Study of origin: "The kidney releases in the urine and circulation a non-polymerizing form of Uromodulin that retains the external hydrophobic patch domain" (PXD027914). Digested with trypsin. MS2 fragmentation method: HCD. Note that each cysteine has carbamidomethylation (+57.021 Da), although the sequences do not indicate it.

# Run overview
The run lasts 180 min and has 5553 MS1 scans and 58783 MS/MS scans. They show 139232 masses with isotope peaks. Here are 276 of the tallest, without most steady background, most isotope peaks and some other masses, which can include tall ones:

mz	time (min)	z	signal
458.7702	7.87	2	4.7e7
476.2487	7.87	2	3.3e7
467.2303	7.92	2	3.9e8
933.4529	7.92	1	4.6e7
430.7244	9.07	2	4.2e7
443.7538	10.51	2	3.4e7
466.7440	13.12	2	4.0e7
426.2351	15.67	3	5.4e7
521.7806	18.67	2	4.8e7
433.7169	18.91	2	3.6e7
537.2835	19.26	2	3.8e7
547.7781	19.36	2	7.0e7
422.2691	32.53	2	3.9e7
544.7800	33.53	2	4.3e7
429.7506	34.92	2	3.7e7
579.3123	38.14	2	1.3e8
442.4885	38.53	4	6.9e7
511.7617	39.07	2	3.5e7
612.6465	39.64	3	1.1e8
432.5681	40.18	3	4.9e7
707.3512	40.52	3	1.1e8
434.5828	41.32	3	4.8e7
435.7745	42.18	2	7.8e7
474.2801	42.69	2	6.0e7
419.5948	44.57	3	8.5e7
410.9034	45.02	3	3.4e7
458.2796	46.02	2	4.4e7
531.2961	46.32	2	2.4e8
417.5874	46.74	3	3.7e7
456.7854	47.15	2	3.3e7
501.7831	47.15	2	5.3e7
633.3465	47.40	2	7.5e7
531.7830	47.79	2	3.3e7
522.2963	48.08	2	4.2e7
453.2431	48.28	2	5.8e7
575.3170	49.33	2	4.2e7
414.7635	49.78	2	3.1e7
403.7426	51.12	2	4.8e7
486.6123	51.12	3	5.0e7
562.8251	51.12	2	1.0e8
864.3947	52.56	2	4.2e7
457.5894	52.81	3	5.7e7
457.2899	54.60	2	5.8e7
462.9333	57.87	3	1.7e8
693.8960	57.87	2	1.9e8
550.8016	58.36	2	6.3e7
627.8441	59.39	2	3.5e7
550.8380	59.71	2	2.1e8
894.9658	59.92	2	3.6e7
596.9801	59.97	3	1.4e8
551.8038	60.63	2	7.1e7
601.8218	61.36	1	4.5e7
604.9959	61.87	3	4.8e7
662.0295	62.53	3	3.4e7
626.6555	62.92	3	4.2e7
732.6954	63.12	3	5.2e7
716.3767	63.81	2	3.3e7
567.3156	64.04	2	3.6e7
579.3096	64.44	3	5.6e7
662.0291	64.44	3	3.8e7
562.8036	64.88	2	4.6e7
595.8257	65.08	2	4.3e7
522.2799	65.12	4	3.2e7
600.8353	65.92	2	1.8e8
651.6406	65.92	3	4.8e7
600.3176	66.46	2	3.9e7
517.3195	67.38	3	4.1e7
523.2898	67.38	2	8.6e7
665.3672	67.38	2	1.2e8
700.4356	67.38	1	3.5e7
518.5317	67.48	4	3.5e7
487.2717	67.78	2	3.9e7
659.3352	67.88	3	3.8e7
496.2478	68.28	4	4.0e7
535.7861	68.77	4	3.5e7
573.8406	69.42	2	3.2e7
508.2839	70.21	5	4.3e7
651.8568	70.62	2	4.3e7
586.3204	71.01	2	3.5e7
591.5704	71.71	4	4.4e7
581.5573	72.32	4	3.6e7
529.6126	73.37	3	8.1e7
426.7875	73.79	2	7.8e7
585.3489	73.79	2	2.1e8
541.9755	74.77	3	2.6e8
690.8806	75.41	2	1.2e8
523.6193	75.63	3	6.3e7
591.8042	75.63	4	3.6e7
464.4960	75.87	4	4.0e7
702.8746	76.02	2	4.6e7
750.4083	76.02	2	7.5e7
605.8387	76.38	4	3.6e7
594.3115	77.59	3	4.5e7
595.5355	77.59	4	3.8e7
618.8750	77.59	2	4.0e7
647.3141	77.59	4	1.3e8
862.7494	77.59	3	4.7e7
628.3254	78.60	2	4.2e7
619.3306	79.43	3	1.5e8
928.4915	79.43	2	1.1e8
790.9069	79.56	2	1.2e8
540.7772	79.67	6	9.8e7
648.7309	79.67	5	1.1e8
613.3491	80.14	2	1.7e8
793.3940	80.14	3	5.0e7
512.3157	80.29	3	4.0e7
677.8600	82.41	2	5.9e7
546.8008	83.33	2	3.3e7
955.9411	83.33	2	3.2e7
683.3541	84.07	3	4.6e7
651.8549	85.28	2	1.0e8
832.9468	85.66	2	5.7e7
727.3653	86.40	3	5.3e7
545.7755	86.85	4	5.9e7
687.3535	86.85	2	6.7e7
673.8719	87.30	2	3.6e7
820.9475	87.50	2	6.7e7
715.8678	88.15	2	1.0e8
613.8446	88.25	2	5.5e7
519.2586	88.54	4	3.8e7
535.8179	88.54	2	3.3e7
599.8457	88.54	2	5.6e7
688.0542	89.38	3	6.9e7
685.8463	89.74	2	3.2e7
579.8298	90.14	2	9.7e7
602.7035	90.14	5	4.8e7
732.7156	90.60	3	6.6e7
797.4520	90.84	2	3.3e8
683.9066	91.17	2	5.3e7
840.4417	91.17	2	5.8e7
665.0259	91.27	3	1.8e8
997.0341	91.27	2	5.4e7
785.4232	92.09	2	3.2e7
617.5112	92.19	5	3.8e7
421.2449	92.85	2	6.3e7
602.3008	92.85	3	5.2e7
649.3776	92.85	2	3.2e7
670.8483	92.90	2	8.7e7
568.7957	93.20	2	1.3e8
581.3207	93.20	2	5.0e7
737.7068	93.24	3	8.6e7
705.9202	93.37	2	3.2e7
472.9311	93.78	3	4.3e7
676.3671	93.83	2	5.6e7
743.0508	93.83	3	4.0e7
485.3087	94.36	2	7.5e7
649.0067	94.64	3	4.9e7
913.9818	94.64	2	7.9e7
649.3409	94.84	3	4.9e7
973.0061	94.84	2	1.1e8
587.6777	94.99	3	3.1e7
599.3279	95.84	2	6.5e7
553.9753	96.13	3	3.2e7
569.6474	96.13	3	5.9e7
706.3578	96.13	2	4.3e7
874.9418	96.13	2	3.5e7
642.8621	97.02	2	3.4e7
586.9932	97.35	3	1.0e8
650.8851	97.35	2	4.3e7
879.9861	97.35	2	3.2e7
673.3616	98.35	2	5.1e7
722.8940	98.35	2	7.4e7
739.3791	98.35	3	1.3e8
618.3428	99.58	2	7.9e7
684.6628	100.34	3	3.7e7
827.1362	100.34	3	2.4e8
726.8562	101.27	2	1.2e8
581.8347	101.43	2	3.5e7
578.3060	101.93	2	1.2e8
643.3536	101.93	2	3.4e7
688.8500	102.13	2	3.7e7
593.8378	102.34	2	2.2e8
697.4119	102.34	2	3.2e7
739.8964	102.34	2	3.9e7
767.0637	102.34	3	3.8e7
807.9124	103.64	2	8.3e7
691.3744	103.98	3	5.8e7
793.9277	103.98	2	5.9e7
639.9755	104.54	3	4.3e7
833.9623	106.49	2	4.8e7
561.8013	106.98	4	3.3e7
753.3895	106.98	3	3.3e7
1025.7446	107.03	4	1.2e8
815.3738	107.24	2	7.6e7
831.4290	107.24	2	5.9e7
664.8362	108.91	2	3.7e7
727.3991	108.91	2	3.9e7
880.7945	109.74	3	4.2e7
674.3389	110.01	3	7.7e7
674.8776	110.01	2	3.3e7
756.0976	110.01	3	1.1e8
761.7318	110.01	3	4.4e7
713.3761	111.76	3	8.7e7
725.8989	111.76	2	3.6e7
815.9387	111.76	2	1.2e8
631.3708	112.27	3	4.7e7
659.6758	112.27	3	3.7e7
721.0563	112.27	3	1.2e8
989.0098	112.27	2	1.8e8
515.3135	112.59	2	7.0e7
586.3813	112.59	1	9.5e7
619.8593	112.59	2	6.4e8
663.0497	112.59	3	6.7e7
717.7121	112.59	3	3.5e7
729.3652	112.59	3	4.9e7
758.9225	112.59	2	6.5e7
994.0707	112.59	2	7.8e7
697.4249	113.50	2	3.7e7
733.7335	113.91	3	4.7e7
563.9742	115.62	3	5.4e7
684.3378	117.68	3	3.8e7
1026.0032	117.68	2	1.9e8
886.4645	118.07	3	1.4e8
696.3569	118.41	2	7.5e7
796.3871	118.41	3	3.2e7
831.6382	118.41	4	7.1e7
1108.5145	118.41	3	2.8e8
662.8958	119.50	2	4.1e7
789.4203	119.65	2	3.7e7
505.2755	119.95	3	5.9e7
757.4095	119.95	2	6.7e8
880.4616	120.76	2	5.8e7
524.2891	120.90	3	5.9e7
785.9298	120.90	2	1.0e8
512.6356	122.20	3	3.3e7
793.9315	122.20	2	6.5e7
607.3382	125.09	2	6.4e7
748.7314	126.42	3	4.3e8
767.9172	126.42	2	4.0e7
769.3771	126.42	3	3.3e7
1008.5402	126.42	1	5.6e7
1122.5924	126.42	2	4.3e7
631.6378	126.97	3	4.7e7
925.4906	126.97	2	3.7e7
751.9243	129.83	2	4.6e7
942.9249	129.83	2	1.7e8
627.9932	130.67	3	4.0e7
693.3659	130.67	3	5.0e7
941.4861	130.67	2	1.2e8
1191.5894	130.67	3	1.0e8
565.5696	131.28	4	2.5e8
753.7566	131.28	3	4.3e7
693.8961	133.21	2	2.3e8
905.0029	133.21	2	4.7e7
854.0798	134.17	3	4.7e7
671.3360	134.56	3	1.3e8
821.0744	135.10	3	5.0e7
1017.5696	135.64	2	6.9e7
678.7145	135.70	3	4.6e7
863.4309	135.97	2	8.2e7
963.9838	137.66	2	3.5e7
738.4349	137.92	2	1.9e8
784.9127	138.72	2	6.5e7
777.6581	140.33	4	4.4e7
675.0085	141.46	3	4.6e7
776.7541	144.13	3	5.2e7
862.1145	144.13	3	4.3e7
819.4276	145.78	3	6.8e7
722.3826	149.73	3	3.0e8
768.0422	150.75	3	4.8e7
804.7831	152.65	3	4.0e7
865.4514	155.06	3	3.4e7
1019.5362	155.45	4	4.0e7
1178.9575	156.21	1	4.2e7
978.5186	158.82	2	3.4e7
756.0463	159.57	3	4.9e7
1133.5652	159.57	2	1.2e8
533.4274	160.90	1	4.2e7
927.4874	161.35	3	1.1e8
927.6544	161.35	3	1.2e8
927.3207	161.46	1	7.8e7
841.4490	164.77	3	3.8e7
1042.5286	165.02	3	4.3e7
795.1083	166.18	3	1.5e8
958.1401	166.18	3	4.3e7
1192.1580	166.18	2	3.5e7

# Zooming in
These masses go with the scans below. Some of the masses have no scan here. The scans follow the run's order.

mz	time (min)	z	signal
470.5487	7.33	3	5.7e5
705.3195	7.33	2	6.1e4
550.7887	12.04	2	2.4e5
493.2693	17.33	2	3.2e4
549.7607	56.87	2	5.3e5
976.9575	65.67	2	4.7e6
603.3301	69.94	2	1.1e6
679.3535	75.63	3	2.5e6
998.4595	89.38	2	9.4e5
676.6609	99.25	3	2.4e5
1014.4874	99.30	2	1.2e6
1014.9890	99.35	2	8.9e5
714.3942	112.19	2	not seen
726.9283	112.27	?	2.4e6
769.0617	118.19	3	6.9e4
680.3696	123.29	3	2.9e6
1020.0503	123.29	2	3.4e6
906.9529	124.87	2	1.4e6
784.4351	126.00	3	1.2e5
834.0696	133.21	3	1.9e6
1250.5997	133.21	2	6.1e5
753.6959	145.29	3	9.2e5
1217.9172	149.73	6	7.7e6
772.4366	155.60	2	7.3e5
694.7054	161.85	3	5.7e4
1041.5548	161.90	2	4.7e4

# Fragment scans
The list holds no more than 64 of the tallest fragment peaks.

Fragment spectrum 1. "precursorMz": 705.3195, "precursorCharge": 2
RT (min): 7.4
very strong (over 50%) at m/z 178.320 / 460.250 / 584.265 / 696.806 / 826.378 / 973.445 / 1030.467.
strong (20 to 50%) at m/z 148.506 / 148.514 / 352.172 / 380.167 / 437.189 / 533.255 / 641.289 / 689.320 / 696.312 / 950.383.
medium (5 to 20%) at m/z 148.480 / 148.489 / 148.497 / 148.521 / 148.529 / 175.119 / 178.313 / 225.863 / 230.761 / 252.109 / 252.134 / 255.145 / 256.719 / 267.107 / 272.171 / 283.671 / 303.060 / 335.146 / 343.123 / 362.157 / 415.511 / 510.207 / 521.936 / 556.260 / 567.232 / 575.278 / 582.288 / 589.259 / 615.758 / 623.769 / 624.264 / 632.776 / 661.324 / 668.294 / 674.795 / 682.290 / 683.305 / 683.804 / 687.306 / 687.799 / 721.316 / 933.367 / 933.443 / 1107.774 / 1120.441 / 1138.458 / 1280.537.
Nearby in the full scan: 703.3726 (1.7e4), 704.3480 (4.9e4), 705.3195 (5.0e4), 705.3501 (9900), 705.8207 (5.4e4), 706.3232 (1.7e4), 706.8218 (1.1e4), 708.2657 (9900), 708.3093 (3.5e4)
Peak annotations: y9 = 1030.467; precursor-NH3++ = 696.806; y4 = 460.250; y7 = 826.378; y8 = 973.445; b5 = 437.189; a4 = 352.172; y6 = 689.320; b9 = 950.383; precursor-H2O++ = 696.312; b4 = 380.167; y11++ = 641.289; y2-NH3 = 255.145; y2 = 272.171; y11-NH3++ = 632.776; b7 = 721.316; y1 = 175.119; y5 = 575.278; int NH = 252.109; b11 = 1138.458; b9-NH3 = 933.367; b6-NH3 = 567.232; b10-H2O++ = 510.207; y12-NH3++ = 668.294; b4-H2O = 362.157
Candidates, best first:
1. GANHGFHNDSTPR: confident, 99%

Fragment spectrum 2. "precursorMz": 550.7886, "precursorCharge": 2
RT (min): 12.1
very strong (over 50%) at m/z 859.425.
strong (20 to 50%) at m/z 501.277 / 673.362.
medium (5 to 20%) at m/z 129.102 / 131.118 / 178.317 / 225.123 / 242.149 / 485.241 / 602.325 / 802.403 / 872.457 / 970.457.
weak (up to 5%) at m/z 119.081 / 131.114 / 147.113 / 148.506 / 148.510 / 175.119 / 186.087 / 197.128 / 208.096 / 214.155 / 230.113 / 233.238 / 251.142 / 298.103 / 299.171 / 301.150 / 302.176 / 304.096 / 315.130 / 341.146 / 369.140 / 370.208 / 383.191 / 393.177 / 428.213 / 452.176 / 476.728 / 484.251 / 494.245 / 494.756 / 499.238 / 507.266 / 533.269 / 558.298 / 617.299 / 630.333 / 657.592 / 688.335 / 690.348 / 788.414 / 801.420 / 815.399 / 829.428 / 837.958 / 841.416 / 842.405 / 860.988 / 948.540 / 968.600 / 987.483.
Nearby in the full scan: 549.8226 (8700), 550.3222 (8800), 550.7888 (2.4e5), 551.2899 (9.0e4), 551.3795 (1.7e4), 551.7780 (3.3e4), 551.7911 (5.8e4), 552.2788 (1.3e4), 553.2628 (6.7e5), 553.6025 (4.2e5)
Peak annotations: y8 = 859.425; y4 = 501.277; y6 = 673.362; b2 = 242.149; y9-H2O++ = 485.241; y5 = 602.325; y9-NH3 = 970.457; b2-NH3 = 225.123; y7 = 802.403; b3 = 299.171; y8-H2O = 841.416; y9 = 987.483; int QT = 230.113; y1 = 175.119; y4-NH3 = 484.251; int QG = 186.087; a2 = 214.155; b4 = 428.213; y9++ = 494.245; int QGE = 315.130; y8-NH3 = 842.405
Candidates, best first:
1. LQGEATPQTR: confident, 99%

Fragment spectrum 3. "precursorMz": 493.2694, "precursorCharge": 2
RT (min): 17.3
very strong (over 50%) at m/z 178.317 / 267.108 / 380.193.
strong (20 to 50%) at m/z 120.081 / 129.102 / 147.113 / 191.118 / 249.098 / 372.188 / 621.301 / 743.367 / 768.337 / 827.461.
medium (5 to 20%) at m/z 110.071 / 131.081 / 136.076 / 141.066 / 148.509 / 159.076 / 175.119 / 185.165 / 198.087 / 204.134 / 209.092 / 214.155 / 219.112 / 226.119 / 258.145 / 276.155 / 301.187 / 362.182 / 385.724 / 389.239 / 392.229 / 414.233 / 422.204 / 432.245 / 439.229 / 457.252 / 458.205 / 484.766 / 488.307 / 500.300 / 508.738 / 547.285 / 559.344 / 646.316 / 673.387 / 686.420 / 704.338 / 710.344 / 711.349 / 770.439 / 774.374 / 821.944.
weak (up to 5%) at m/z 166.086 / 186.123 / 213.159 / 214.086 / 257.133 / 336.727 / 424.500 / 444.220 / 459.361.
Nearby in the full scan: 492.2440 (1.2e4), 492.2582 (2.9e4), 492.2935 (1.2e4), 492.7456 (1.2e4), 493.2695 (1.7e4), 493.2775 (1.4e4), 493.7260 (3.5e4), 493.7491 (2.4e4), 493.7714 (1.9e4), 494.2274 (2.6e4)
Peak annotations: y1-H2O = 129.102; y1 = 147.113; y8 = 827.461; y7++ = 385.724; y6 = 673.387; y3 = 389.239; a2 = 131.081; y2 = 276.155; y8++ = 414.233; b2 = 159.076; b3-H2O = 198.087; y7 = 770.439; y4 = 488.307; y5 = 559.344; y2-H2O = 258.145; b2-H2O = 141.066
Candidates, best first:
1. GTGPNAVIEK: confident, 99%

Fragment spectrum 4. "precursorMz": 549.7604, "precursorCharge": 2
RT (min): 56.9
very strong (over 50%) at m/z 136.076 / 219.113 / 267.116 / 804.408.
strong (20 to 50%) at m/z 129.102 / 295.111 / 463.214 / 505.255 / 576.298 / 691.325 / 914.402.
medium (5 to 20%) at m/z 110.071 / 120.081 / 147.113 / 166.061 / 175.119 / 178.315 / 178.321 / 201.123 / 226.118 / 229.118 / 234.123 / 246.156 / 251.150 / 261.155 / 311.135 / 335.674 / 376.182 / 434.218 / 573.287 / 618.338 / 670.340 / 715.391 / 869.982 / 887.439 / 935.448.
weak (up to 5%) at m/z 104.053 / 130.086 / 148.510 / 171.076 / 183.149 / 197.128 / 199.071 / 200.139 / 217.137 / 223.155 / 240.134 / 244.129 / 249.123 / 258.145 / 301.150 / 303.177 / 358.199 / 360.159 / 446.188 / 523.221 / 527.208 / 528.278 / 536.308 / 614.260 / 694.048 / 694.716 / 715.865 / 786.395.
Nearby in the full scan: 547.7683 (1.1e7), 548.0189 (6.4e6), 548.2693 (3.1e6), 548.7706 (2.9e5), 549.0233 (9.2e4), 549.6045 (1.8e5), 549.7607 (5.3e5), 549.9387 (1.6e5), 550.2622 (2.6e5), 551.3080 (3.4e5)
Peak annotations: y7 = 804.408; a2 = 267.116; immonium Y = 136.076; y6 = 691.325; b2 = 295.111; y1-H2O = 129.102; y5 = 576.298; y4 = 463.214; y8 = 935.448; y2 = 261.155; int LD = 229.118; y1 = 147.113; y3 = 376.182; int IS = 201.123; y2-NH3 = 244.129; y7-H2O = 786.395; immonium M = 104.053; int MLD = 360.159; b4 = 523.221; y1-NH3 = 130.086; y4-NH3 = 446.188
Candidates, best first:
1. YMLDISDNK: confident, 99%

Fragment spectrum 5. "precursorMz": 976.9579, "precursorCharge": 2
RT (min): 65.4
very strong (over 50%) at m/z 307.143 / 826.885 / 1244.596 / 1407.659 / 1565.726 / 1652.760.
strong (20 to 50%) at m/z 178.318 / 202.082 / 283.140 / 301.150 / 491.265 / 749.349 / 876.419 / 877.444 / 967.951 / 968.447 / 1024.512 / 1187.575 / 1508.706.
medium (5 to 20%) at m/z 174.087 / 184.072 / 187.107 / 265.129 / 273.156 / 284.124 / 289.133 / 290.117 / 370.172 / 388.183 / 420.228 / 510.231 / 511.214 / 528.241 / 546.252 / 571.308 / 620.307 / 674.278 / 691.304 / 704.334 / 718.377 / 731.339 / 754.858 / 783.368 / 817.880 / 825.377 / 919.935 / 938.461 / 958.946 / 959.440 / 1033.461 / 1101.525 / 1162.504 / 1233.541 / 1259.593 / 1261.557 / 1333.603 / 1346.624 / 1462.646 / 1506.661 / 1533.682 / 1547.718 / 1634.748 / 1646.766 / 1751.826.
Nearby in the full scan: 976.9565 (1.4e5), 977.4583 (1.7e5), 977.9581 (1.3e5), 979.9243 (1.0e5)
Peak annotations: y14 = 1652.760; y10 = 1244.596; y2 = 307.143; y11 = 1407.659; y14++ = 826.885; y13 = 1565.726; y8 = 1024.512; b2 = 202.082; b3 = 301.150; b3-H2O = 283.140; precursor-NH3++ = 968.447; y6 = 749.349; y7 = 877.444; y15++ = 876.419; y4 = 491.265; precursor-H2O++ = 967.951; y9 = 1187.575; y12 = 1508.706; y13++ = 783.368; y3 = 420.228; y5 = 620.307; a2 = 174.087; y16++ = 919.935; b15 = 1646.766; b14 = 1533.682; b13 = 1462.646; y11++ = 704.334; b4 = 388.183; y12++ = 754.858; y14-H2O = 1634.748; b6-H2O = 528.241; y15 = 1751.826; b2-H2O = 184.072; b12 = 1333.603; int SV = 187.107; y14-H2O++ = 817.880; y2-H2O = 289.133; b4-H2O = 370.172; b3-NH3 = 284.124; a3 = 273.156; b7-H2O = 691.304; y6-H2O = 731.339; y13-H2O = 1547.718; b6 = 546.252; y2-NH3 = 290.117
Candidates, best first:
1. NSVSGTYGYFKEEALCK: confident, 99%

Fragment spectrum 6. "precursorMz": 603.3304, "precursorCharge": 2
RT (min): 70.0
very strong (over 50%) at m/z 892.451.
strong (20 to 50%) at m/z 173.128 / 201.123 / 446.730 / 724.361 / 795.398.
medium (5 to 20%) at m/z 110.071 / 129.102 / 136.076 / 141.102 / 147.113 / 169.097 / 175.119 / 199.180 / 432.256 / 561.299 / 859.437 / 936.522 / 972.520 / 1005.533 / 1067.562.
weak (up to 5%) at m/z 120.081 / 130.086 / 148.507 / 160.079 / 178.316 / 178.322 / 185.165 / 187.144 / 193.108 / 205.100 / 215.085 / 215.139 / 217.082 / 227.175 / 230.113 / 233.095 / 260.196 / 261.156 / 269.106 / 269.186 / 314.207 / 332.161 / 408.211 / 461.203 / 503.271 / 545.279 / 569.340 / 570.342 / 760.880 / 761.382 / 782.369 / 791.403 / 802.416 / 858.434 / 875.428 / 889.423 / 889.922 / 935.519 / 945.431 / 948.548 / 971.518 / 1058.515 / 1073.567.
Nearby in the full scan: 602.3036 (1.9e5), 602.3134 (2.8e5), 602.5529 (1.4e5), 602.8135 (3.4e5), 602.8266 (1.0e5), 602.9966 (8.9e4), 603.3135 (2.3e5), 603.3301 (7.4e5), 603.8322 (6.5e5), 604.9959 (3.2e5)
Peak annotations: y8 = 892.451; y8++ = 446.730; b2 = 201.123; y6 = 724.361; a2 = 173.128; y7 = 795.398; int PA = 169.097; y5 = 561.299; y9 = 1005.533; immonium Y = 136.076; int PA-CO = 141.102; y4 = 432.256; int LL-CO = 199.180; y1 = 175.119; y9++ = 503.271; b3 = 314.207; int LL = 227.175; y8-NH3 = 875.428; int ES = 217.082; int PAY = 332.161; int PAYE = 461.203
Candidates, best first:
1. SLLPAYESVAR: confident, 99%

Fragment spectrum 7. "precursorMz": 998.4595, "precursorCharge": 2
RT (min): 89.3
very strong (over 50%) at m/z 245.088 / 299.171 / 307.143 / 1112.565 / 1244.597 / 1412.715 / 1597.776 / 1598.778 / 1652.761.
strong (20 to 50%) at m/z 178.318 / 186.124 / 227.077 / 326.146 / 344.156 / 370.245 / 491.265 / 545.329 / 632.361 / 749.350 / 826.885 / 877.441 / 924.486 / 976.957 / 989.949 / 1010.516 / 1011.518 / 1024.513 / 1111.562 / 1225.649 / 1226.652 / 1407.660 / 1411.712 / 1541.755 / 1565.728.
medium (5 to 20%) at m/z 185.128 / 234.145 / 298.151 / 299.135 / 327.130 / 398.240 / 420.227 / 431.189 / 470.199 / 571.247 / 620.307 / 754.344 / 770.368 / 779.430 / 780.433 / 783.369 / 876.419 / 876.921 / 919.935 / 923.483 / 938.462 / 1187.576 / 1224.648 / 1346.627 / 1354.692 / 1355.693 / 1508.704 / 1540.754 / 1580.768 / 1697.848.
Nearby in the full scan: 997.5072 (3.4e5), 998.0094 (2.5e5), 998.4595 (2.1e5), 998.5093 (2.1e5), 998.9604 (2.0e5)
Against scan 5, this peptide measures about 43.00 Da heavier. Recurring here: that scan's y11, y12, y13, y13++, y14, y14++, y15++ and y16++. Moved by the same mass: that scan's b2 to 245.088, b3 to 344.156, b4 to 431.189.
Peak annotations: y14 = 1652.761; y10 = 1244.597; y2 = 307.143; b2 = 245.088; y11 = 1407.660; b3-H2O = 326.146; b2-H2O = 227.077; y8 = 1024.513; y13 = 1565.728; b3 = 344.156; y14++ = 826.885; y4 = 491.265; precursor-NH3++ = 989.949; y6 = 749.350; y7 = 877.441; y12 = 1508.704; y5 = 620.307; y9 = 1187.576; y16++ = 919.935; y3 = 420.227; b6-H2O = 571.247; b4 = 431.189; y13++ = 783.369; int AL = 185.128; y15++ isotope = 876.921; y15++ = 876.419; b3-NH3 = 327.130; b5-H2O = 470.199
Candidates, best first:
1. [+43.0058]-NSVSGTYGYFKEEALCK: probable, 85%
2. something unlisted: unlikely, 15%

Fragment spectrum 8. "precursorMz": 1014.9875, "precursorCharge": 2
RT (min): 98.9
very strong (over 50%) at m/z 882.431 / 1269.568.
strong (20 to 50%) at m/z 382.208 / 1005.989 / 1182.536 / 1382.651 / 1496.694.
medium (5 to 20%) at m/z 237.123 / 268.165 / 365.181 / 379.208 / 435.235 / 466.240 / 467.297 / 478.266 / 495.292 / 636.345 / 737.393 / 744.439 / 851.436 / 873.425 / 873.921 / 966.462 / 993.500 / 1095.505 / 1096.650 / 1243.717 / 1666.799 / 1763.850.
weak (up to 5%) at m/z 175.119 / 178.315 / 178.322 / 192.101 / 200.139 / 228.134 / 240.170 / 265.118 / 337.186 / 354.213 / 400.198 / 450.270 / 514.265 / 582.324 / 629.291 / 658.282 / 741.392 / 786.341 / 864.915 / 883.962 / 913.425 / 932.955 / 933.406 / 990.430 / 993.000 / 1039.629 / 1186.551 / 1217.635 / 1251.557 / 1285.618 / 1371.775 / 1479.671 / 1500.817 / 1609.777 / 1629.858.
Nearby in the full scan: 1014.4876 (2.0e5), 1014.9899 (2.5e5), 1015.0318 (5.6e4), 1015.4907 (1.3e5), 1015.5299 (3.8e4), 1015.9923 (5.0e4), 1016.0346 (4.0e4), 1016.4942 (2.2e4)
Peak annotations: y12 = 1269.568; y17++ = 882.431; y14 = 1496.694; y11 = 1182.536; y13 = 1382.651; int PGLN = 382.208; int PGLNI = 495.292; y8 = 851.436; y17-NH3++ = 873.921; y9 = 966.462; y17 = 1763.850; int PGL = 268.165; y10 = 1095.505; y4 = 466.240; y6 = 636.345; y17-H2O++ = 873.425; y16 = 1666.799; a2 = 237.123; y7 = 737.393; y3 = 379.208; y12-H2O = 1251.557; y1 = 175.119; b2 = 265.118; y15 = 1609.777; int PGLNIS = 582.324; y18++ = 932.955; int LN = 228.134; b5-H2O = 514.265; y14-NH3 = 1479.671; b7-H2O = 741.392; b6-NH3 = 629.291; int LN-CO = 200.139
Candidates, best first:
1. YTPGLNISSEDNTGLSGFR picked at isotope +1: confident, 99%

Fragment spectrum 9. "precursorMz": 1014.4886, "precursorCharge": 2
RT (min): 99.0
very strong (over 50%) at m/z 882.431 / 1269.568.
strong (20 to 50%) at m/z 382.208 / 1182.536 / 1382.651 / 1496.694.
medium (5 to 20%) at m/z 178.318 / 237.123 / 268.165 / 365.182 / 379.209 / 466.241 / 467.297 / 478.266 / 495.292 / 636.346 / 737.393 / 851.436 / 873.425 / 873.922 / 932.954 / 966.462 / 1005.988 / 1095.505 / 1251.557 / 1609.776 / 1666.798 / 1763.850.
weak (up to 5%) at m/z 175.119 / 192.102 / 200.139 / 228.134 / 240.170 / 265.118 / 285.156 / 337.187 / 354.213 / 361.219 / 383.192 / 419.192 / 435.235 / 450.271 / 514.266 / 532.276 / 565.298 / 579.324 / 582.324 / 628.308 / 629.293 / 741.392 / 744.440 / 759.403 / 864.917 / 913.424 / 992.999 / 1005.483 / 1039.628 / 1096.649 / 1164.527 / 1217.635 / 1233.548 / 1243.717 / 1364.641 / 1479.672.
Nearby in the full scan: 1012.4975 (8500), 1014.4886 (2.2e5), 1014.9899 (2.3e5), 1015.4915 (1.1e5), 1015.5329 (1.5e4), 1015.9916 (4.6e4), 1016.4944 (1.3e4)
Peak annotations: y17++ = 882.431; y12 = 1269.568; y14 = 1496.694; y11 = 1182.536; y13 = 1382.651; int PGLN = 382.208; int PGLNI = 495.292; y17-NH3++ = 873.922; y8 = 851.436; y17 = 1763.850; y10 = 1095.505; y9 = 966.462; int PGL = 268.165; y4 = 466.241; y6 = 636.346; a2 = 237.123; y17-H2O++ = 873.425; y16 = 1666.798; y7 = 737.393; y12-H2O = 1251.557; y18++ = 932.954; y3 = 379.209; y15 = 1609.776; int PGLNIS = 582.324; y1 = 175.119; b2 = 265.118; y14-NH3 = 1479.672; int LN = 228.134; b5-H2O = 514.266; b7-H2O = 741.392; b6-NH3 = 629.293; b7 = 759.403; int GLN = 285.156; int LN-CO = 200.139; y5 = 579.324; y13-H2O = 1364.641; b5 = 532.276; precursor-H2O++ = 1005.483; y11-H2O = 1164.527; b4 = 419.192; b6-H2O = 628.308
Candidates, best first:
1. YTPGLNISSEDNTGLSGFR: confident, 99%

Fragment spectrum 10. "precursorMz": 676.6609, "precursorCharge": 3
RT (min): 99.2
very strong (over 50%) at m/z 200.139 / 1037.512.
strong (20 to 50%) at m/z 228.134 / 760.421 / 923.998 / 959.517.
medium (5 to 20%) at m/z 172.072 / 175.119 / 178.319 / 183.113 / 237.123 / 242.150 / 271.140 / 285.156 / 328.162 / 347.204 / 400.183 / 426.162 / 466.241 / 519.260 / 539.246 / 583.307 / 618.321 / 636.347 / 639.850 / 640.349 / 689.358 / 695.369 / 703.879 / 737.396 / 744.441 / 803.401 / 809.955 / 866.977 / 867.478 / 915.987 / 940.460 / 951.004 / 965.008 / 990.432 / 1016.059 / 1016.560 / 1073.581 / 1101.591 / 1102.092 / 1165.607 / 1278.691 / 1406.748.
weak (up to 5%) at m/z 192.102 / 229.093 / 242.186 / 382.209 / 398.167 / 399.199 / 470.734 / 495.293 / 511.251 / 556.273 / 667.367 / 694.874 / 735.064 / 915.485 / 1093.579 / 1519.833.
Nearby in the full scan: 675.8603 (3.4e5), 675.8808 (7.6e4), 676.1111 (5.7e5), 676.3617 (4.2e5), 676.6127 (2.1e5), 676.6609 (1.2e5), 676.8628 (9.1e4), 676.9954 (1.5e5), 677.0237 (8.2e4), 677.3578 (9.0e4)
The same neutral mass as scan 9, in a different charge state and at about the same time. The peaks in common include scan 9's y1, y4, y6 and y7.
Peak annotations: y6 = 636.347; y4 = 466.241; y10-H2O++ = 539.246; y1 = 175.119; a2 = 237.123; y7 = 737.396
Candidates, best first:
1. YTPGLNISSEDNTGLSGFR: possible, 60%
2. something unlisted: possible, 40%
Likely also present: NIGDVGNLANNVLQLKPHNAGVDTAR (4+), giving b2 = 228.134; b3 = 285.156; y3 = 347.204; b4 = 400.183; b6 = 556.273; y6 = 618.321; y7 = 689.358; y8 = 803.401; y9 = 940.460; y10 = 1037.512; y11 = 1165.607; y12 = 1278.691; y13 = 1406.748; y14 = 1519.833

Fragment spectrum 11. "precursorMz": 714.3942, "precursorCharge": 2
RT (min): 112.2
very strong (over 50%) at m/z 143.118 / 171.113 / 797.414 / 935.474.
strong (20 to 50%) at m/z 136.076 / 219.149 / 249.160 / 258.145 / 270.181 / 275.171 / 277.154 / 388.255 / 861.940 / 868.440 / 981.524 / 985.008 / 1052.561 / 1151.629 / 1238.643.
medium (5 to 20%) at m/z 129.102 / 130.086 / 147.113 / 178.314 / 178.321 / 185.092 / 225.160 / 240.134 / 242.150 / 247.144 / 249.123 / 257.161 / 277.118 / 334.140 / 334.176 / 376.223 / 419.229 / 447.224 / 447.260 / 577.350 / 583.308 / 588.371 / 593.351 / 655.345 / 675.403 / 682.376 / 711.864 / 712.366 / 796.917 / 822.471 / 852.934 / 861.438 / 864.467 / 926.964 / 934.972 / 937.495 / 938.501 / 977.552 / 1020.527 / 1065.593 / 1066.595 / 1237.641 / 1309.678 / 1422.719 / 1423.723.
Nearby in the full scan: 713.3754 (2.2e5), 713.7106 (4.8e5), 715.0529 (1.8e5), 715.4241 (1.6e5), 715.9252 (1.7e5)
Peak annotations: b2 = 277.154; y8 = 868.440; a2 = 249.160; y10 = 1052.561; y9 = 981.524; y11 = 1151.629; immonium Y = 136.076; b3 = 376.223; y1 = 147.113; b4 = 447.260; y1-H2O = 129.102; y6 = 682.376; y5 = 583.308; int YVA = 334.176; y1-NH3 = 130.086
Candidates, best first:
1. LYVAIADVSSYVK: confident, 99%

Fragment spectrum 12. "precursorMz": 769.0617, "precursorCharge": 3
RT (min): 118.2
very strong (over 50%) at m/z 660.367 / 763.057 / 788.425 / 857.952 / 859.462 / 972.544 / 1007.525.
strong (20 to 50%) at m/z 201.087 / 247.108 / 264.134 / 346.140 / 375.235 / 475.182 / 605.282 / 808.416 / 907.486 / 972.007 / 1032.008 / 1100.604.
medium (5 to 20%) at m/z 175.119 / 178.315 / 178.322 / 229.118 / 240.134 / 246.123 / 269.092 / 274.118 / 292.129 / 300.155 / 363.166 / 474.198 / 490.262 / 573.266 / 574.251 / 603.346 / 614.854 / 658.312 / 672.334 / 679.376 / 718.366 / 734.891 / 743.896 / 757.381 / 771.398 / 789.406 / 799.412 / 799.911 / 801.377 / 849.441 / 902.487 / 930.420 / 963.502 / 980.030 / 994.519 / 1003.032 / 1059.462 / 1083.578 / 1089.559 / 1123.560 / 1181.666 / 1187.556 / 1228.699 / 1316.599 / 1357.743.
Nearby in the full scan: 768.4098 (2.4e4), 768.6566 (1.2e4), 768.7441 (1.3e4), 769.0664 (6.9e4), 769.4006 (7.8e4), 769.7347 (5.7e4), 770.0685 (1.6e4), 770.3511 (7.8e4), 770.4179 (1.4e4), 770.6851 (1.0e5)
Peak annotations: y8 = 859.462; y6 = 660.367; y18++ = 1007.525; y15++ = 857.952; precursor-H2O+++ = 763.057; y7 = 788.425; y9 = 972.544; y10 = 1100.604; b4-NH3 = 475.182; a2 = 264.134; y14++ = 808.416; y16++ = 907.486; int AE = 201.087; y3 = 375.235; b3-NH3 = 346.140; y17++ = 972.007; b5-NH3 = 574.251; y4 = 490.262; y1 = 175.119; b4-H2O = 474.198; y11 = 1228.699; b2 = 292.129; b5-H2O = 573.266; y11++ = 614.854; b9-H2O = 1059.462; y7-NH3 = 771.398; int AEV = 300.155; b2-H2O = 274.118; y10-NH3 = 1083.578; y13++ = 743.896; y14-NH3++ = 799.911; b3 = 363.166; b6-H2O = 672.334; b11-NH3 = 1316.599; b11-H2O++ = 658.312; b8-H2O = 930.420; y5 = 603.346; b10-H2O = 1187.556; y12 = 1357.743; y15-NH3++ = 849.441; b7-H2O = 801.377; int EV = 229.118; y14-H2O++ = 799.412; y12++ = 679.376; y17-NH3++ = 963.502; y13-H2O++ = 734.891
Candidates, best first:
1. QYAEVVEEEKQLAQGLDSLR: confident, 99%

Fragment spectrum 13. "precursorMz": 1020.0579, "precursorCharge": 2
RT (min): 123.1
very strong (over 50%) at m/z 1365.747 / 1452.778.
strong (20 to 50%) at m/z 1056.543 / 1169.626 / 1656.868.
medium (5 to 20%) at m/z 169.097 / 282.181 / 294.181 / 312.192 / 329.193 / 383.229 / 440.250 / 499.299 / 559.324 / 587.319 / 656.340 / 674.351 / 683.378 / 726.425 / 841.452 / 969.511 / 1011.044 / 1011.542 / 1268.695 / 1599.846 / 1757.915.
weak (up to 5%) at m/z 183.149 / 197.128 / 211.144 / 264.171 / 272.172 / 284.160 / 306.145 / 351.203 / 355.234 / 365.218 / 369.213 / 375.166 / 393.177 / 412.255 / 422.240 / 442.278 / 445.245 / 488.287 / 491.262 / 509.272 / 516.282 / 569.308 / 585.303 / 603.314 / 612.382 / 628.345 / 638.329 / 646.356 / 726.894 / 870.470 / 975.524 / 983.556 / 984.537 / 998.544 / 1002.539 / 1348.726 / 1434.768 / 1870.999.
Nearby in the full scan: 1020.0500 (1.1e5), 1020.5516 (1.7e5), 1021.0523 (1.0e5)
Peak annotations: y13 = 1365.747; y14 = 1452.778; y10 = 1056.543; y16 = 1656.868; y11 = 1169.626; y7 = 726.425; y15 = 1599.846; b7 = 674.351; y17 = 1757.915; a6 = 559.324; b7-H2O = 656.340; precursor-NH3++ = 1011.542; b6 = 587.319; y5 = 499.299; b2 = 169.097; b4 = 383.229; int PLT = 312.192; y9 = 969.511; y3 = 329.193; y12 = 1268.695; y13++ = 683.378; b5 = 440.250; y8 = 841.452; b3 = 282.181; int PLT-H2O = 294.181; precursor-H2O++ = 1011.044; b9 = 870.470; int PLTGF = 516.282; y18 = 1870.999; int PLTGFS = 603.314; a7 = 646.356; b6-H2O = 569.308; y19++ = 984.537; b10 = 983.556; b4-H2O = 365.218; int PL = 211.144; int PLTG = 369.213; int PL-CO = 183.149; a5 = 412.255; b3-H2O = 264.171; int TGF = 306.145; b5-H2O = 422.240; y14-H2O = 1434.768; y13-NH3 = 1348.726; y6 = 612.382; int TGFS = 393.177; y14++ = 726.894; a4 = 355.234; int PV = 197.128; y19-H2O++ = 975.524; y2 = 272.172; int SPV = 284.160; y4 = 442.278
Candidates, best first:
1. APLTGFSPVISQDNIGLGPR: probable, 90%

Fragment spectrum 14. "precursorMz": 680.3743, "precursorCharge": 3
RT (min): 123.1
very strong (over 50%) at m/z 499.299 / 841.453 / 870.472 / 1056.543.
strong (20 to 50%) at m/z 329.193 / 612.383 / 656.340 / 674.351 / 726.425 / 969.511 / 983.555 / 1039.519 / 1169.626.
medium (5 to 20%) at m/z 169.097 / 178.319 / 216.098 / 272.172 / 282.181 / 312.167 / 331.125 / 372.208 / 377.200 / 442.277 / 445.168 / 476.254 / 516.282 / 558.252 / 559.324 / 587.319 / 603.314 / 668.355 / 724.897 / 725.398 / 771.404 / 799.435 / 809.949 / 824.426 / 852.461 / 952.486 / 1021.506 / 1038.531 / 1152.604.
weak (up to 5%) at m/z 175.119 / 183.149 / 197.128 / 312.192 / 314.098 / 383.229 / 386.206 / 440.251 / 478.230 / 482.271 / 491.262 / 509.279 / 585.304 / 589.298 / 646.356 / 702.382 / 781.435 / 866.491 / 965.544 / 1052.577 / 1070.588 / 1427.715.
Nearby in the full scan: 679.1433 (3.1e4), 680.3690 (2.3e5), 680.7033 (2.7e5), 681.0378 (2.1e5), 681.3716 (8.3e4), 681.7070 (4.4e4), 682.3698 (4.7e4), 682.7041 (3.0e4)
The same neutral mass as scan 13, in a different charge state and at about the same time. The peaks in common include that scan's y4, y5, y6, y7, y8, y9, y10 and y11.
Peak annotations: y5 = 499.299; y10 = 1056.543; b9 = 870.472; y8 = 841.453; y7 = 726.425; b7 = 674.351; y9 = 969.511; y3 = 329.193; b7-H2O = 656.340; b10 = 983.555; y10-NH3 = 1039.519; y11 = 1169.626; y6 = 612.383; y9-NH3 = 952.486; int SQ = 216.098; y4 = 442.277; b6 = 587.319; b9-H2O = 852.461; int SQD = 331.125; int PLTGFS = 603.314; y2 = 272.172; y10-H2O = 1038.531; b8 = 771.404; y9-H2O++ = 476.254; y8-NH3 = 824.426; y11-NH3 = 1152.604; b2 = 169.097; y3-NH3 = 312.167; int SQDN = 445.168; a6 = 559.324; int PLTGF = 516.282; b3 = 282.181; b4 = 383.229; int PV = 197.128; int PLT = 312.192; b10-H2O = 965.544; b14 = 1427.715; b11-H2O = 1052.577; a7 = 646.356; b5 = 440.251; b11 = 1070.588; y5-NH3 = 482.271; y1 = 175.119
Candidates, best first:
1. APLTGFSPVISQDNIGLGPR: probable, 90%

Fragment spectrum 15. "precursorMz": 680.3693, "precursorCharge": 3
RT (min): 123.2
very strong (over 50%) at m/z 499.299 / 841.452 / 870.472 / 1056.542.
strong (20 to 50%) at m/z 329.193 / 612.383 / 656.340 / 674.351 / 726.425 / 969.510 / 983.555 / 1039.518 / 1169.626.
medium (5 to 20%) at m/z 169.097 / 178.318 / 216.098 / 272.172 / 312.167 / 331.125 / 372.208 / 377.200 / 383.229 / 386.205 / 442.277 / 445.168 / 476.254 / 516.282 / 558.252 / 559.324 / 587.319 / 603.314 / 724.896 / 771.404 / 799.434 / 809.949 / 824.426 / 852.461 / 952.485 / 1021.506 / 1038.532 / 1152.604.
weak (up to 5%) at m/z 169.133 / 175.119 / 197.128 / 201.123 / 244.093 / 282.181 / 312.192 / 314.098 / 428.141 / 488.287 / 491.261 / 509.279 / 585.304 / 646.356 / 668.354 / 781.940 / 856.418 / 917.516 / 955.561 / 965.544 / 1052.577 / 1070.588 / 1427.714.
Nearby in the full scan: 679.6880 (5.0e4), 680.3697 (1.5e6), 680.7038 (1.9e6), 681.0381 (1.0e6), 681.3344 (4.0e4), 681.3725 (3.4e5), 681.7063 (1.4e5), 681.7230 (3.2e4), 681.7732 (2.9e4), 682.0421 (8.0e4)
Same precursor as scan 14 and at about the same time. The peaks in common include scan 14's y4, y5, y6, y7, y8, y9, y10 and y11.
Peak annotations: y5 = 499.299; b9 = 870.472; y10 = 1056.542; y8 = 841.452; y7 = 726.425; b7 = 674.351; y9 = 969.510; y3 = 329.193; b7-H2O = 656.340; b10 = 983.555; y6 = 612.383; y10-NH3 = 1039.518; y11 = 1169.626; y9-NH3 = 952.485; int SQ = 216.098; b6 = 587.319; y4 = 442.277; b9-H2O = 852.461; int SQD = 331.125; int PLTGFS = 603.314; y2 = 272.172; y10-H2O = 1038.532; y11-NH3 = 1152.604; b2 = 169.097; b8 = 771.404; y8-NH3 = 824.426; y9-H2O++ = 476.254; y3-NH3 = 312.167; int PLTGF = 516.282; int SQDN = 445.168; b4 = 383.229; a6 = 559.324; b11-H2O = 1052.577; int PV-CO = 169.133; int PV = 197.128; b14 = 1427.714; b3 = 282.181; int PLT = 312.192; int QD = 244.093; y1 = 175.119; a7 = 646.356; int IS = 201.123; b10-H2O = 965.544; a10 = 955.561; b11 = 1070.588
Candidates, best first:
1. APLTGFSPVISQDNIGLGPR: confident, 98%

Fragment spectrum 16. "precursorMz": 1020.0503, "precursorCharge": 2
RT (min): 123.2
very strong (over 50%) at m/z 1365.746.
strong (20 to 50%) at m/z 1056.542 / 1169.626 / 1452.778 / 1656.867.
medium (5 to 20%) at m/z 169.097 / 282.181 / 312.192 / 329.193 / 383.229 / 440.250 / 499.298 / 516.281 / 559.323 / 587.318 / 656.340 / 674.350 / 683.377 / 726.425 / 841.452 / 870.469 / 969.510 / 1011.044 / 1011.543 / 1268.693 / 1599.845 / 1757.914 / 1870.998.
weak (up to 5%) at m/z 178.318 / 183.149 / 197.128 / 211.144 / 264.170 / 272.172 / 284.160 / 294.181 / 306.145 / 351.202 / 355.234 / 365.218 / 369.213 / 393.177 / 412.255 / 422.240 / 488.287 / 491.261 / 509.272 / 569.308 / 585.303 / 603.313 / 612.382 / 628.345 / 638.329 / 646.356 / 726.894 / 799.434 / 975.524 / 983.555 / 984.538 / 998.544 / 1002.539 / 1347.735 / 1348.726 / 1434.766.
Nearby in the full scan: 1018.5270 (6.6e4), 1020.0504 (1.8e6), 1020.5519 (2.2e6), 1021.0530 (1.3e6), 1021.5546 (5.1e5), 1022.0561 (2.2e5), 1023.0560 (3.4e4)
The same neutral mass as scan 15, at another charge and at about the same time. Shared peaks include that scan's y3, y5, y6, y7, y8, y9, y10 and y11.
Peak annotations: y13 = 1365.746; y14 = 1452.778; y10 = 1056.542; y11 = 1169.626; y16 = 1656.867; y7 = 726.425; y15 = 1599.845; a6 = 559.323; b7 = 674.350; y17 = 1757.914; b7-H2O = 656.340; b6 = 587.318; b2 = 169.097; y5 = 499.298; b4 = 383.229; int PLT = 312.192; precursor-NH3++ = 1011.543; y9 = 969.510; y3 = 329.193; y12 = 1268.693; y8 = 841.452; b3 = 282.181; y13++ = 683.377; y18 = 1870.998; b5 = 440.250; b9 = 870.469; precursor-H2O++ = 1011.044; int PLTGF = 516.281; b10 = 983.555; int PLTGFS = 603.313; b6-H2O = 569.308; a7 = 646.356; int PLT-H2O = 294.181; b4-H2O = 365.218; int PL = 211.144; y19++ = 984.538; int PL-CO = 183.149; int PLTG = 369.213; b3-H2O = 264.170; a5 = 412.255; int TGF = 306.145; b5-H2O = 422.240; a4 = 355.234; y13-NH3 = 1348.726; int TGFS = 393.177; y6 = 612.382; int PV = 197.128; y14-H2O = 1434.766; int SPV = 284.160; y2 = 272.172; y14++ = 726.894; y19-H2O++ = 975.524; y13-H2O = 1347.735
Candidates, best first:
1. APLTGFSPVISQDNIGLGPR: confident, 99%

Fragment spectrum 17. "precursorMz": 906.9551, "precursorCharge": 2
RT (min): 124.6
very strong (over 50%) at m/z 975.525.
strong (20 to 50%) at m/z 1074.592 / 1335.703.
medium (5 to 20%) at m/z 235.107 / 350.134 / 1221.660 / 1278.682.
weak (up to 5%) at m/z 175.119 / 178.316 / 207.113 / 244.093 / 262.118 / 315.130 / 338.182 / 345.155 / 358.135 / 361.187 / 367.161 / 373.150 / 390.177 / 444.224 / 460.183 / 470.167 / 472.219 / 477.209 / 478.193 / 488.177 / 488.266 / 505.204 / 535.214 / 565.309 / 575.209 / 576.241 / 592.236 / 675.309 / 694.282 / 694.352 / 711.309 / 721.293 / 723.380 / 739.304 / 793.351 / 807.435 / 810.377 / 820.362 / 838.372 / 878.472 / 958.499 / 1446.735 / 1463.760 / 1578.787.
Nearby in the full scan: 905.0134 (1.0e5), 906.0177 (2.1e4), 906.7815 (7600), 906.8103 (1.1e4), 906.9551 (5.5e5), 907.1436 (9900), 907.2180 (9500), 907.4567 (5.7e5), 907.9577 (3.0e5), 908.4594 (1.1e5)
Peak annotations: y8 = 975.525; y12 = 1335.703; y9 = 1074.592; y11 = 1278.682; y10 = 1221.660; b2 = 235.107; b3 = 350.134; y4 = 565.309; y5 = 694.352; a2 = 207.113; b7 = 739.304; y6 = 807.435; y8-NH3 = 958.499; y7 = 878.472; int DQ = 244.093; b7-H2O = 721.293; y14 = 1578.787; y13 = 1463.760; b8 = 838.372; a7 = 711.309; y1 = 175.119; b4 = 478.193; y13-NH3 = 1446.735; b8-H2O = 820.362; b4-H2O = 460.183; int QGGF = 390.177; y2 = 338.182; int GGF = 262.118; b6-NH3 = 575.209; a8 = 810.377; b5 = 535.214; int GGFV = 361.187; b6 = 592.236; int ADQ = 315.130; y8++ = 488.266; y13-H2O++ = 723.380; int DQGG = 358.135
Candidates, best first:
1. YADQGGFVPALENLYR: probable, 90%

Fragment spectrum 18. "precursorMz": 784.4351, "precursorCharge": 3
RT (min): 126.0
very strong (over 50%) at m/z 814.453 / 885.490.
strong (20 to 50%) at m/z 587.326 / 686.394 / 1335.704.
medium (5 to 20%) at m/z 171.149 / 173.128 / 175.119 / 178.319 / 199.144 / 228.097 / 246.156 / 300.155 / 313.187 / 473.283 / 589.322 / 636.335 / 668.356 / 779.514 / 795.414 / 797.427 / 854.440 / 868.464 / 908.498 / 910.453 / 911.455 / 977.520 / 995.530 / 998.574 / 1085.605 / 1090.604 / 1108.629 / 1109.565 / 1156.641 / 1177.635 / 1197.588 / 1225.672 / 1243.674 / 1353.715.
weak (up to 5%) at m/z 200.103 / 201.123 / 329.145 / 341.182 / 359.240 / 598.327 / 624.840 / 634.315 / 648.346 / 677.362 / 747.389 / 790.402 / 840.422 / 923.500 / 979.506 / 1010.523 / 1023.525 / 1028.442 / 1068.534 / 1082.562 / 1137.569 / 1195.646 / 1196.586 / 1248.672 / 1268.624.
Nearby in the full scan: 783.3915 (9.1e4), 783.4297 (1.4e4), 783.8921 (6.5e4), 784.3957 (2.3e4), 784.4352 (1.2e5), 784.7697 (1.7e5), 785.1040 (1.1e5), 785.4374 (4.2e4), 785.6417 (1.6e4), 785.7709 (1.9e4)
Peak annotations: y8 = 885.490; y7 = 814.453; y6 = 686.394; y5 = 587.326; b13-H2O = 1335.704; y10 = 1085.605; y9 = 998.574; b9-H2O = 977.520; b9 = 995.530; b10-H2O = 1090.604; b8 = 908.498; y8-NH3 = 868.464; b13 = 1353.715; y1 = 175.119; y12 = 1243.674; b11-H2O++ = 589.322; y2 = 246.156; b13-H2O++ = 668.356; y7-NH3 = 797.427; a2 = 171.149; b2 = 199.144; int LS-CO = 173.128; b3 = 313.187; b11-H2O = 1177.635; y4 = 473.283; b7 = 795.414; y12-H2O = 1225.672; y11 = 1156.641; int LS = 201.123; b12-H2O = 1248.672; int AQ = 200.103; b11++ = 598.327; b12-H2O++ = 624.840; b6 = 648.346; b11 = 1195.646; b13++ = 677.362; y3 = 359.240
Candidates, best first:
1. VVNPHTFLSISASIAQVNNIAR: confident, 99%

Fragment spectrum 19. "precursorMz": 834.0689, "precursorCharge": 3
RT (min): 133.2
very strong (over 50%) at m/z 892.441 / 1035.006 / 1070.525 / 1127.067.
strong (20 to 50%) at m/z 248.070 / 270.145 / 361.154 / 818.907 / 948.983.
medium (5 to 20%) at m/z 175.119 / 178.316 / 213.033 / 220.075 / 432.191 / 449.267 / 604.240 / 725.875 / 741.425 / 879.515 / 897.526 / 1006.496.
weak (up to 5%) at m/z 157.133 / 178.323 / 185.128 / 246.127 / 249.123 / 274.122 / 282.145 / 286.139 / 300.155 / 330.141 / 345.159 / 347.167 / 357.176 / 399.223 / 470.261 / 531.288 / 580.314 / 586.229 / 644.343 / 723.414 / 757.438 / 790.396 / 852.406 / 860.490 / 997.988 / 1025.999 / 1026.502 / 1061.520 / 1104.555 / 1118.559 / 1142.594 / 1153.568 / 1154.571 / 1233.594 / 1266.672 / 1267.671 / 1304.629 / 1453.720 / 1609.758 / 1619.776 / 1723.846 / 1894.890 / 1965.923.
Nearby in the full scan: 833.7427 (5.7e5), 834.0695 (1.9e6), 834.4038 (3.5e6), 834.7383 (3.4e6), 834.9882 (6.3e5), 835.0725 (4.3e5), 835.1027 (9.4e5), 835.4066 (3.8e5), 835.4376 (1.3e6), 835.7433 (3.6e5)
Peak annotations: y19++ = 1070.525; y18++ = 1035.006; y20++ = 1127.067; y15++ = 892.441; b2 = 248.070; y16++ = 948.983; y14++ = 818.907; b3 = 361.154; y17++ = 1006.496; y1 = 175.119; y12++ = 725.875; y8 = 897.526; a2 = 220.075; b4 = 432.191; y7 = 741.425; y8++ = 449.267; b6 = 604.240; y8-H2O = 879.515; int LAGD = 357.176; b6-H2O = 586.229; int LA = 185.128; y13++ = 790.396; y18-NH3++ = 1026.502; y19-H2O++ = 1061.520; int CL-CO = 246.127; y20-NH3++ = 1118.559; y10-NH3 = 1142.594; y7-H2O = 723.414; y11++ = 644.343; int LA-CO = 157.133; int CLA = 345.159; y14-NH3 = 1619.776; int GDI = 286.139; y10++ = 580.314; y18-H2O++ = 1025.999; int CL = 274.122; y3-NH3 = 330.141; y3 = 347.167; y5 = 531.288; y17-NH3++ = 997.988
Candidates, best first:
1. SCLAGDIFGEYQFDRPLAIGDR: confident, 99%

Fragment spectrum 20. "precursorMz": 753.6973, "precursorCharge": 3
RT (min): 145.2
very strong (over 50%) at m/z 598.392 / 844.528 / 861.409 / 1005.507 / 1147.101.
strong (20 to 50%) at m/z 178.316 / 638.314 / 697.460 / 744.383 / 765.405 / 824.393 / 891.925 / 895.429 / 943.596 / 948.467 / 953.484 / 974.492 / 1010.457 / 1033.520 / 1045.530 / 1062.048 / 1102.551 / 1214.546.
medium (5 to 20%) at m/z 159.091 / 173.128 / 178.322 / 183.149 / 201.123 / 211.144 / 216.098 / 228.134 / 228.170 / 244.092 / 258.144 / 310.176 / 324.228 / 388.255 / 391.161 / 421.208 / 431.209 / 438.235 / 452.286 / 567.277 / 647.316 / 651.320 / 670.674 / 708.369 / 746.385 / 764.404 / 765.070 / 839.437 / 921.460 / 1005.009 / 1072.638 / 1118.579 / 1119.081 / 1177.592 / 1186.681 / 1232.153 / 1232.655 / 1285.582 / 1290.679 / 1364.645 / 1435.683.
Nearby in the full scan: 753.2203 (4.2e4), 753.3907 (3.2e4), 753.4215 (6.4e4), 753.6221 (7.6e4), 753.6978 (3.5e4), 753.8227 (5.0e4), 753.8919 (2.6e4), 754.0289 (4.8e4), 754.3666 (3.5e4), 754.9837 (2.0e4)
Peak annotations: b7 = 861.409; b10 = 1102.551; y10 = 1214.546; y5 = 638.314; y6 = 824.393; y8 = 1010.457; b8 = 974.492; y7 = 895.429; b9 = 1045.530; y4 = 567.277; b5 = 647.316; immonium W = 159.091; b6 = 746.385; y11 = 1285.582; b13 = 1435.683; y2 = 310.176; b7++ = 431.209; int AGFD = 391.161; y3 = 438.235; b12 = 1364.645; y3-NH3 = 421.208
Candidates, best first:
1. LRDDFVDLAGFDAWAEQYK: confident, 99%
Likely also present: VKPIYHSTYTGRPPDEPAILGVALNEVFVPILQK (5+), giving b2 = 228.170; y3 = 388.255; y5 = 598.392; y6 = 697.460; y7 = 844.528; y8 = 943.596; y9 = 1072.638; y10 = 1186.681

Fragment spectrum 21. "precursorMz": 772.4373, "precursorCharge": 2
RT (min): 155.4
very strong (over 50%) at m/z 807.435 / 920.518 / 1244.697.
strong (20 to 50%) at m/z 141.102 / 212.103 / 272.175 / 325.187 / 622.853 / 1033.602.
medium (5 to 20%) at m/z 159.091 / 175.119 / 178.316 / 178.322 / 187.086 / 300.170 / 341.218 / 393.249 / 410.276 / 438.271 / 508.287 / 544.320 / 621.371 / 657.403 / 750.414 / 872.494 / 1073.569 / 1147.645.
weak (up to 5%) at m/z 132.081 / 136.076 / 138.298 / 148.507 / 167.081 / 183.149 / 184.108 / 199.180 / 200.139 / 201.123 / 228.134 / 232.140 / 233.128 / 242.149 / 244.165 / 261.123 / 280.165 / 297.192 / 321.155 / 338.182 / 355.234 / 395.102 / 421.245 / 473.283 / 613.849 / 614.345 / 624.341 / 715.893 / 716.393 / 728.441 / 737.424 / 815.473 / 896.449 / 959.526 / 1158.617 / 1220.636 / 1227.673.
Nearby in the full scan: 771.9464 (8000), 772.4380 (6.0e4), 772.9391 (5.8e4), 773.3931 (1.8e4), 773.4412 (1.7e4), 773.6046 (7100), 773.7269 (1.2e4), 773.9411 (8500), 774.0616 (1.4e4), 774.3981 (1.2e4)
Peak annotations: y11 = 1244.697; y7 = 807.435; y8 = 920.518; int PNL = 325.187; int PN = 212.103; y11++ = 622.853; y9 = 1033.602; a2 = 272.175; y10 = 1147.645; y5 = 621.371; b2 = 300.170; y4 = 508.287; int PNLL = 438.271; y6 = 750.414; immonium W = 159.091; y1 = 175.119; int NLL = 341.218; y2 = 338.182; immonium Y = 136.076; int PN-CO = 184.108; y11-NH3 = 1227.673; y12++ isotope = 716.393; y11-NH3++ = 614.345; int NL-CO = 200.139; y12++ = 715.893; int NL = 228.134; y11-H2O++ = 613.849; y2-NH3 = 321.155
Candidates, best first:
1. LWPNLLGEIGIYR: possible, 50%
2. IWPNLLGEIGIYR: possible, 50%
Likely also present: TSPYFFNAGLFNSGSALAQLGR (3+), giving y2 = 232.140; y4 = 473.283; y5 = 544.320; y6 = 657.403; y7 = 728.441; y8 = 815.473; y9 = 872.494; y10 = 959.526; y11 = 1073.569; y12 = 1220.636

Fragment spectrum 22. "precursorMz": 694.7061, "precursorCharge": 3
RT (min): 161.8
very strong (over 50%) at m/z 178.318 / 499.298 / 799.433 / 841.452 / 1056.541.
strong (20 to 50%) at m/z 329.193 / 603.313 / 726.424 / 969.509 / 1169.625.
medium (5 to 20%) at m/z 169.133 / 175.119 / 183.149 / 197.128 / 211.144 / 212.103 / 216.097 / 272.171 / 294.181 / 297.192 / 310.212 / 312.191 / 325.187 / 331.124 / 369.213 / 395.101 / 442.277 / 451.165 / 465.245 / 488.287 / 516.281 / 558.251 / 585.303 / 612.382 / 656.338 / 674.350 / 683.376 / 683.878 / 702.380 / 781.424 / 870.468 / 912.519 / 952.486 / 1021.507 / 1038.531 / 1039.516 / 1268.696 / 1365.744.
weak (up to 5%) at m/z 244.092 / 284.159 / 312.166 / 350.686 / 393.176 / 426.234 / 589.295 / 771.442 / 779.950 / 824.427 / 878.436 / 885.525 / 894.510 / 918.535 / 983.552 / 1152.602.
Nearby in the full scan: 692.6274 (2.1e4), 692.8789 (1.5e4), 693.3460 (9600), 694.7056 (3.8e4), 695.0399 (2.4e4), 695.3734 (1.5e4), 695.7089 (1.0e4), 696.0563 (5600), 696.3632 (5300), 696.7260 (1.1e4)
Relative to scan 13, the neutral mass is about 43.00 Da heavier. Shared peaks include that scan's y7, y8, y9, y10, y11, y12, y13 and y13++. Moved by the same mass: scan 13's b4 to 426.234.
Peak annotations: y10 = 1056.541; y5 = 499.298; y8 = 841.452; y3 = 329.193; y9 = 969.509; y11 = 1169.625; int PLTGFS = 603.313; y7 = 726.424; y6 = 612.382; b2 = 212.103; y10-NH3 = 1039.516; int PLT = 312.191; y13 = 1365.744; y9-NH3 = 952.486; int SQ = 216.097; int PLTGF = 516.281; int PL-CO = 183.149; int PV-CO = 169.133; int PV = 197.128; int PL = 211.144; y13++ isotope = 683.878; y4 = 442.277; y10-H2O = 1038.531; y1 = 175.119; b3 = 325.187; b5-H2O = 465.245; y12 = 1268.696; int SQD = 331.124; y2 = 272.171; y13++ = 683.376; a3 = 297.192; int PVI = 310.212; int PLTG = 369.213; int PLT-H2O = 294.181; y8-NH3 = 824.427; int SPV = 284.159; y11-NH3 = 1152.602; int TGFS = 393.176; y3-NH3 = 312.166; b4 = 426.234; int QD = 244.092
Candidates, best first:
1. [+43.0058]-APLTGFSPVISQDNIGLGPR: likely, 80%
2. something unlisted: unlikely, 20%

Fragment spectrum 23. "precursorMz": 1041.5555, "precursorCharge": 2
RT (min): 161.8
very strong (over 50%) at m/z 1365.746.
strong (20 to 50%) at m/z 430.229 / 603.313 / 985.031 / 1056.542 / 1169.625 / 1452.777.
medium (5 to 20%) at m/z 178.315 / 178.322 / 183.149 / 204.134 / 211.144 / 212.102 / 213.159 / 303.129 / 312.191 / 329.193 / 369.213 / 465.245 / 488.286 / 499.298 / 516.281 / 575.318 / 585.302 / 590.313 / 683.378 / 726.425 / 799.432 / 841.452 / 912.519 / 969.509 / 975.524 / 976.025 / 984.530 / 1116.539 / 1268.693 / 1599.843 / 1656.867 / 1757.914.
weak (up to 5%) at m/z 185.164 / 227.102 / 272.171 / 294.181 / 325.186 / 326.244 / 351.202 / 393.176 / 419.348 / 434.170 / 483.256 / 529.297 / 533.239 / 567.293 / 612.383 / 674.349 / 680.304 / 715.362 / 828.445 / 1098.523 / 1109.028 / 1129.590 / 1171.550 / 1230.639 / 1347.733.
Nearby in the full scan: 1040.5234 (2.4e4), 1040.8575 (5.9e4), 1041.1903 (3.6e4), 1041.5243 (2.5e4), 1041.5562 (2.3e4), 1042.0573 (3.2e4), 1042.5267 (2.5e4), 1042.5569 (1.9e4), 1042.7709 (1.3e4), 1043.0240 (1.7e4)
Relative to scan 13, this peptide measures about 43.00 Da heavier. The peaks in common include that scan's y12, y13, y13++, y14, y15, y16, y17 and y19++. Shifted by that mass: scan 13's b5 to 483.256.
Peak annotations: y13 = 1365.746; y14 = 1452.777; y10 = 1056.542; y19++ isotope = 985.031; int PLTGFS = 603.313; y11 = 1169.625; y19++ = 984.530; y16 = 1656.867; int PLT = 312.191; y19-NH3++ = 976.025; y7 = 726.425; y5 = 499.298; y15 = 1599.843; int PLTGF = 516.281; int PL-CO = 183.149; b5-H2O = 465.245; y3 = 329.193; y9 = 969.509; y17 = 1757.914; y19-H2O++ = 975.524; y8 = 841.452; int PL = 211.144; y13++ = 683.378; int PLTG = 369.213; b2 = 212.102; int VI = 213.159; y12 = 1268.693; b3 = 325.186; int PLT-H2O = 294.181; y6 = 612.383; int VI-CO = 185.164; int TGFS = 393.176; y13-H2O = 1347.733; b5 = 483.256; y2 = 272.171
Candidates, best first:
1. [+43.0058]-APLTGFSPVISQDNIGLGPR: probable, 85%
2. something unlisted: unlikely, 15%

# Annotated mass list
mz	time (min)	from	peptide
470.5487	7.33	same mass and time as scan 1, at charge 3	GANHGFHNDSTPR
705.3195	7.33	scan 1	GANHGFHNDSTPR
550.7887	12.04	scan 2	LQGEATPQTR
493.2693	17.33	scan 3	GTGPNAVIEK
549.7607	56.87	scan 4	YMLDISDNK
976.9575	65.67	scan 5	NSVSGTYGYFKEEALCK
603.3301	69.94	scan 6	SLLPAYESVAR
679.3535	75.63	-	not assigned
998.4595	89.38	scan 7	[+43.0058]-NSVSGTYGYFKEEALCK
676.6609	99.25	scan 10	YTPGLNISSEDNTGLSGFR (uncertain)
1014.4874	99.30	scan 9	YTPGLNISSEDNTGLSGFR
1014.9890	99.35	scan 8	YTPGLNISSEDNTGLSGFR picked at isotope +1
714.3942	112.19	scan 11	LYVAIADVSSYVK
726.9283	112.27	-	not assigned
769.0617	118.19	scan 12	QYAEVVEEEKQLAQGLDSLR
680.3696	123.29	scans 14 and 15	APLTGFSPVISQDNIGLGPR
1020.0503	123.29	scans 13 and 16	APLTGFSPVISQDNIGLGPR
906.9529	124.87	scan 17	YADQGGFVPALENLYR
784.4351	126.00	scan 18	VVNPHTFLSISASIAQVNNIAR
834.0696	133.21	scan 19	SCLAGDIFGEYQFDRPLAIGDR
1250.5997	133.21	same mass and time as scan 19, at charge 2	SCLAGDIFGEYQFDRPLAIGDR
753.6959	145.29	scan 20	LRDDFVDLAGFDAWAEQYK
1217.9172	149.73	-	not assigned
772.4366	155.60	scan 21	LWPNLLGEIGIYR (I or L uncertain)
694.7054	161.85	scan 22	[+43.0058]-APLTGFSPVISQDNIGLGPR (uncertain)
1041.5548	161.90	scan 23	[+43.0058]-APLTGFSPVISQDNIGLGPR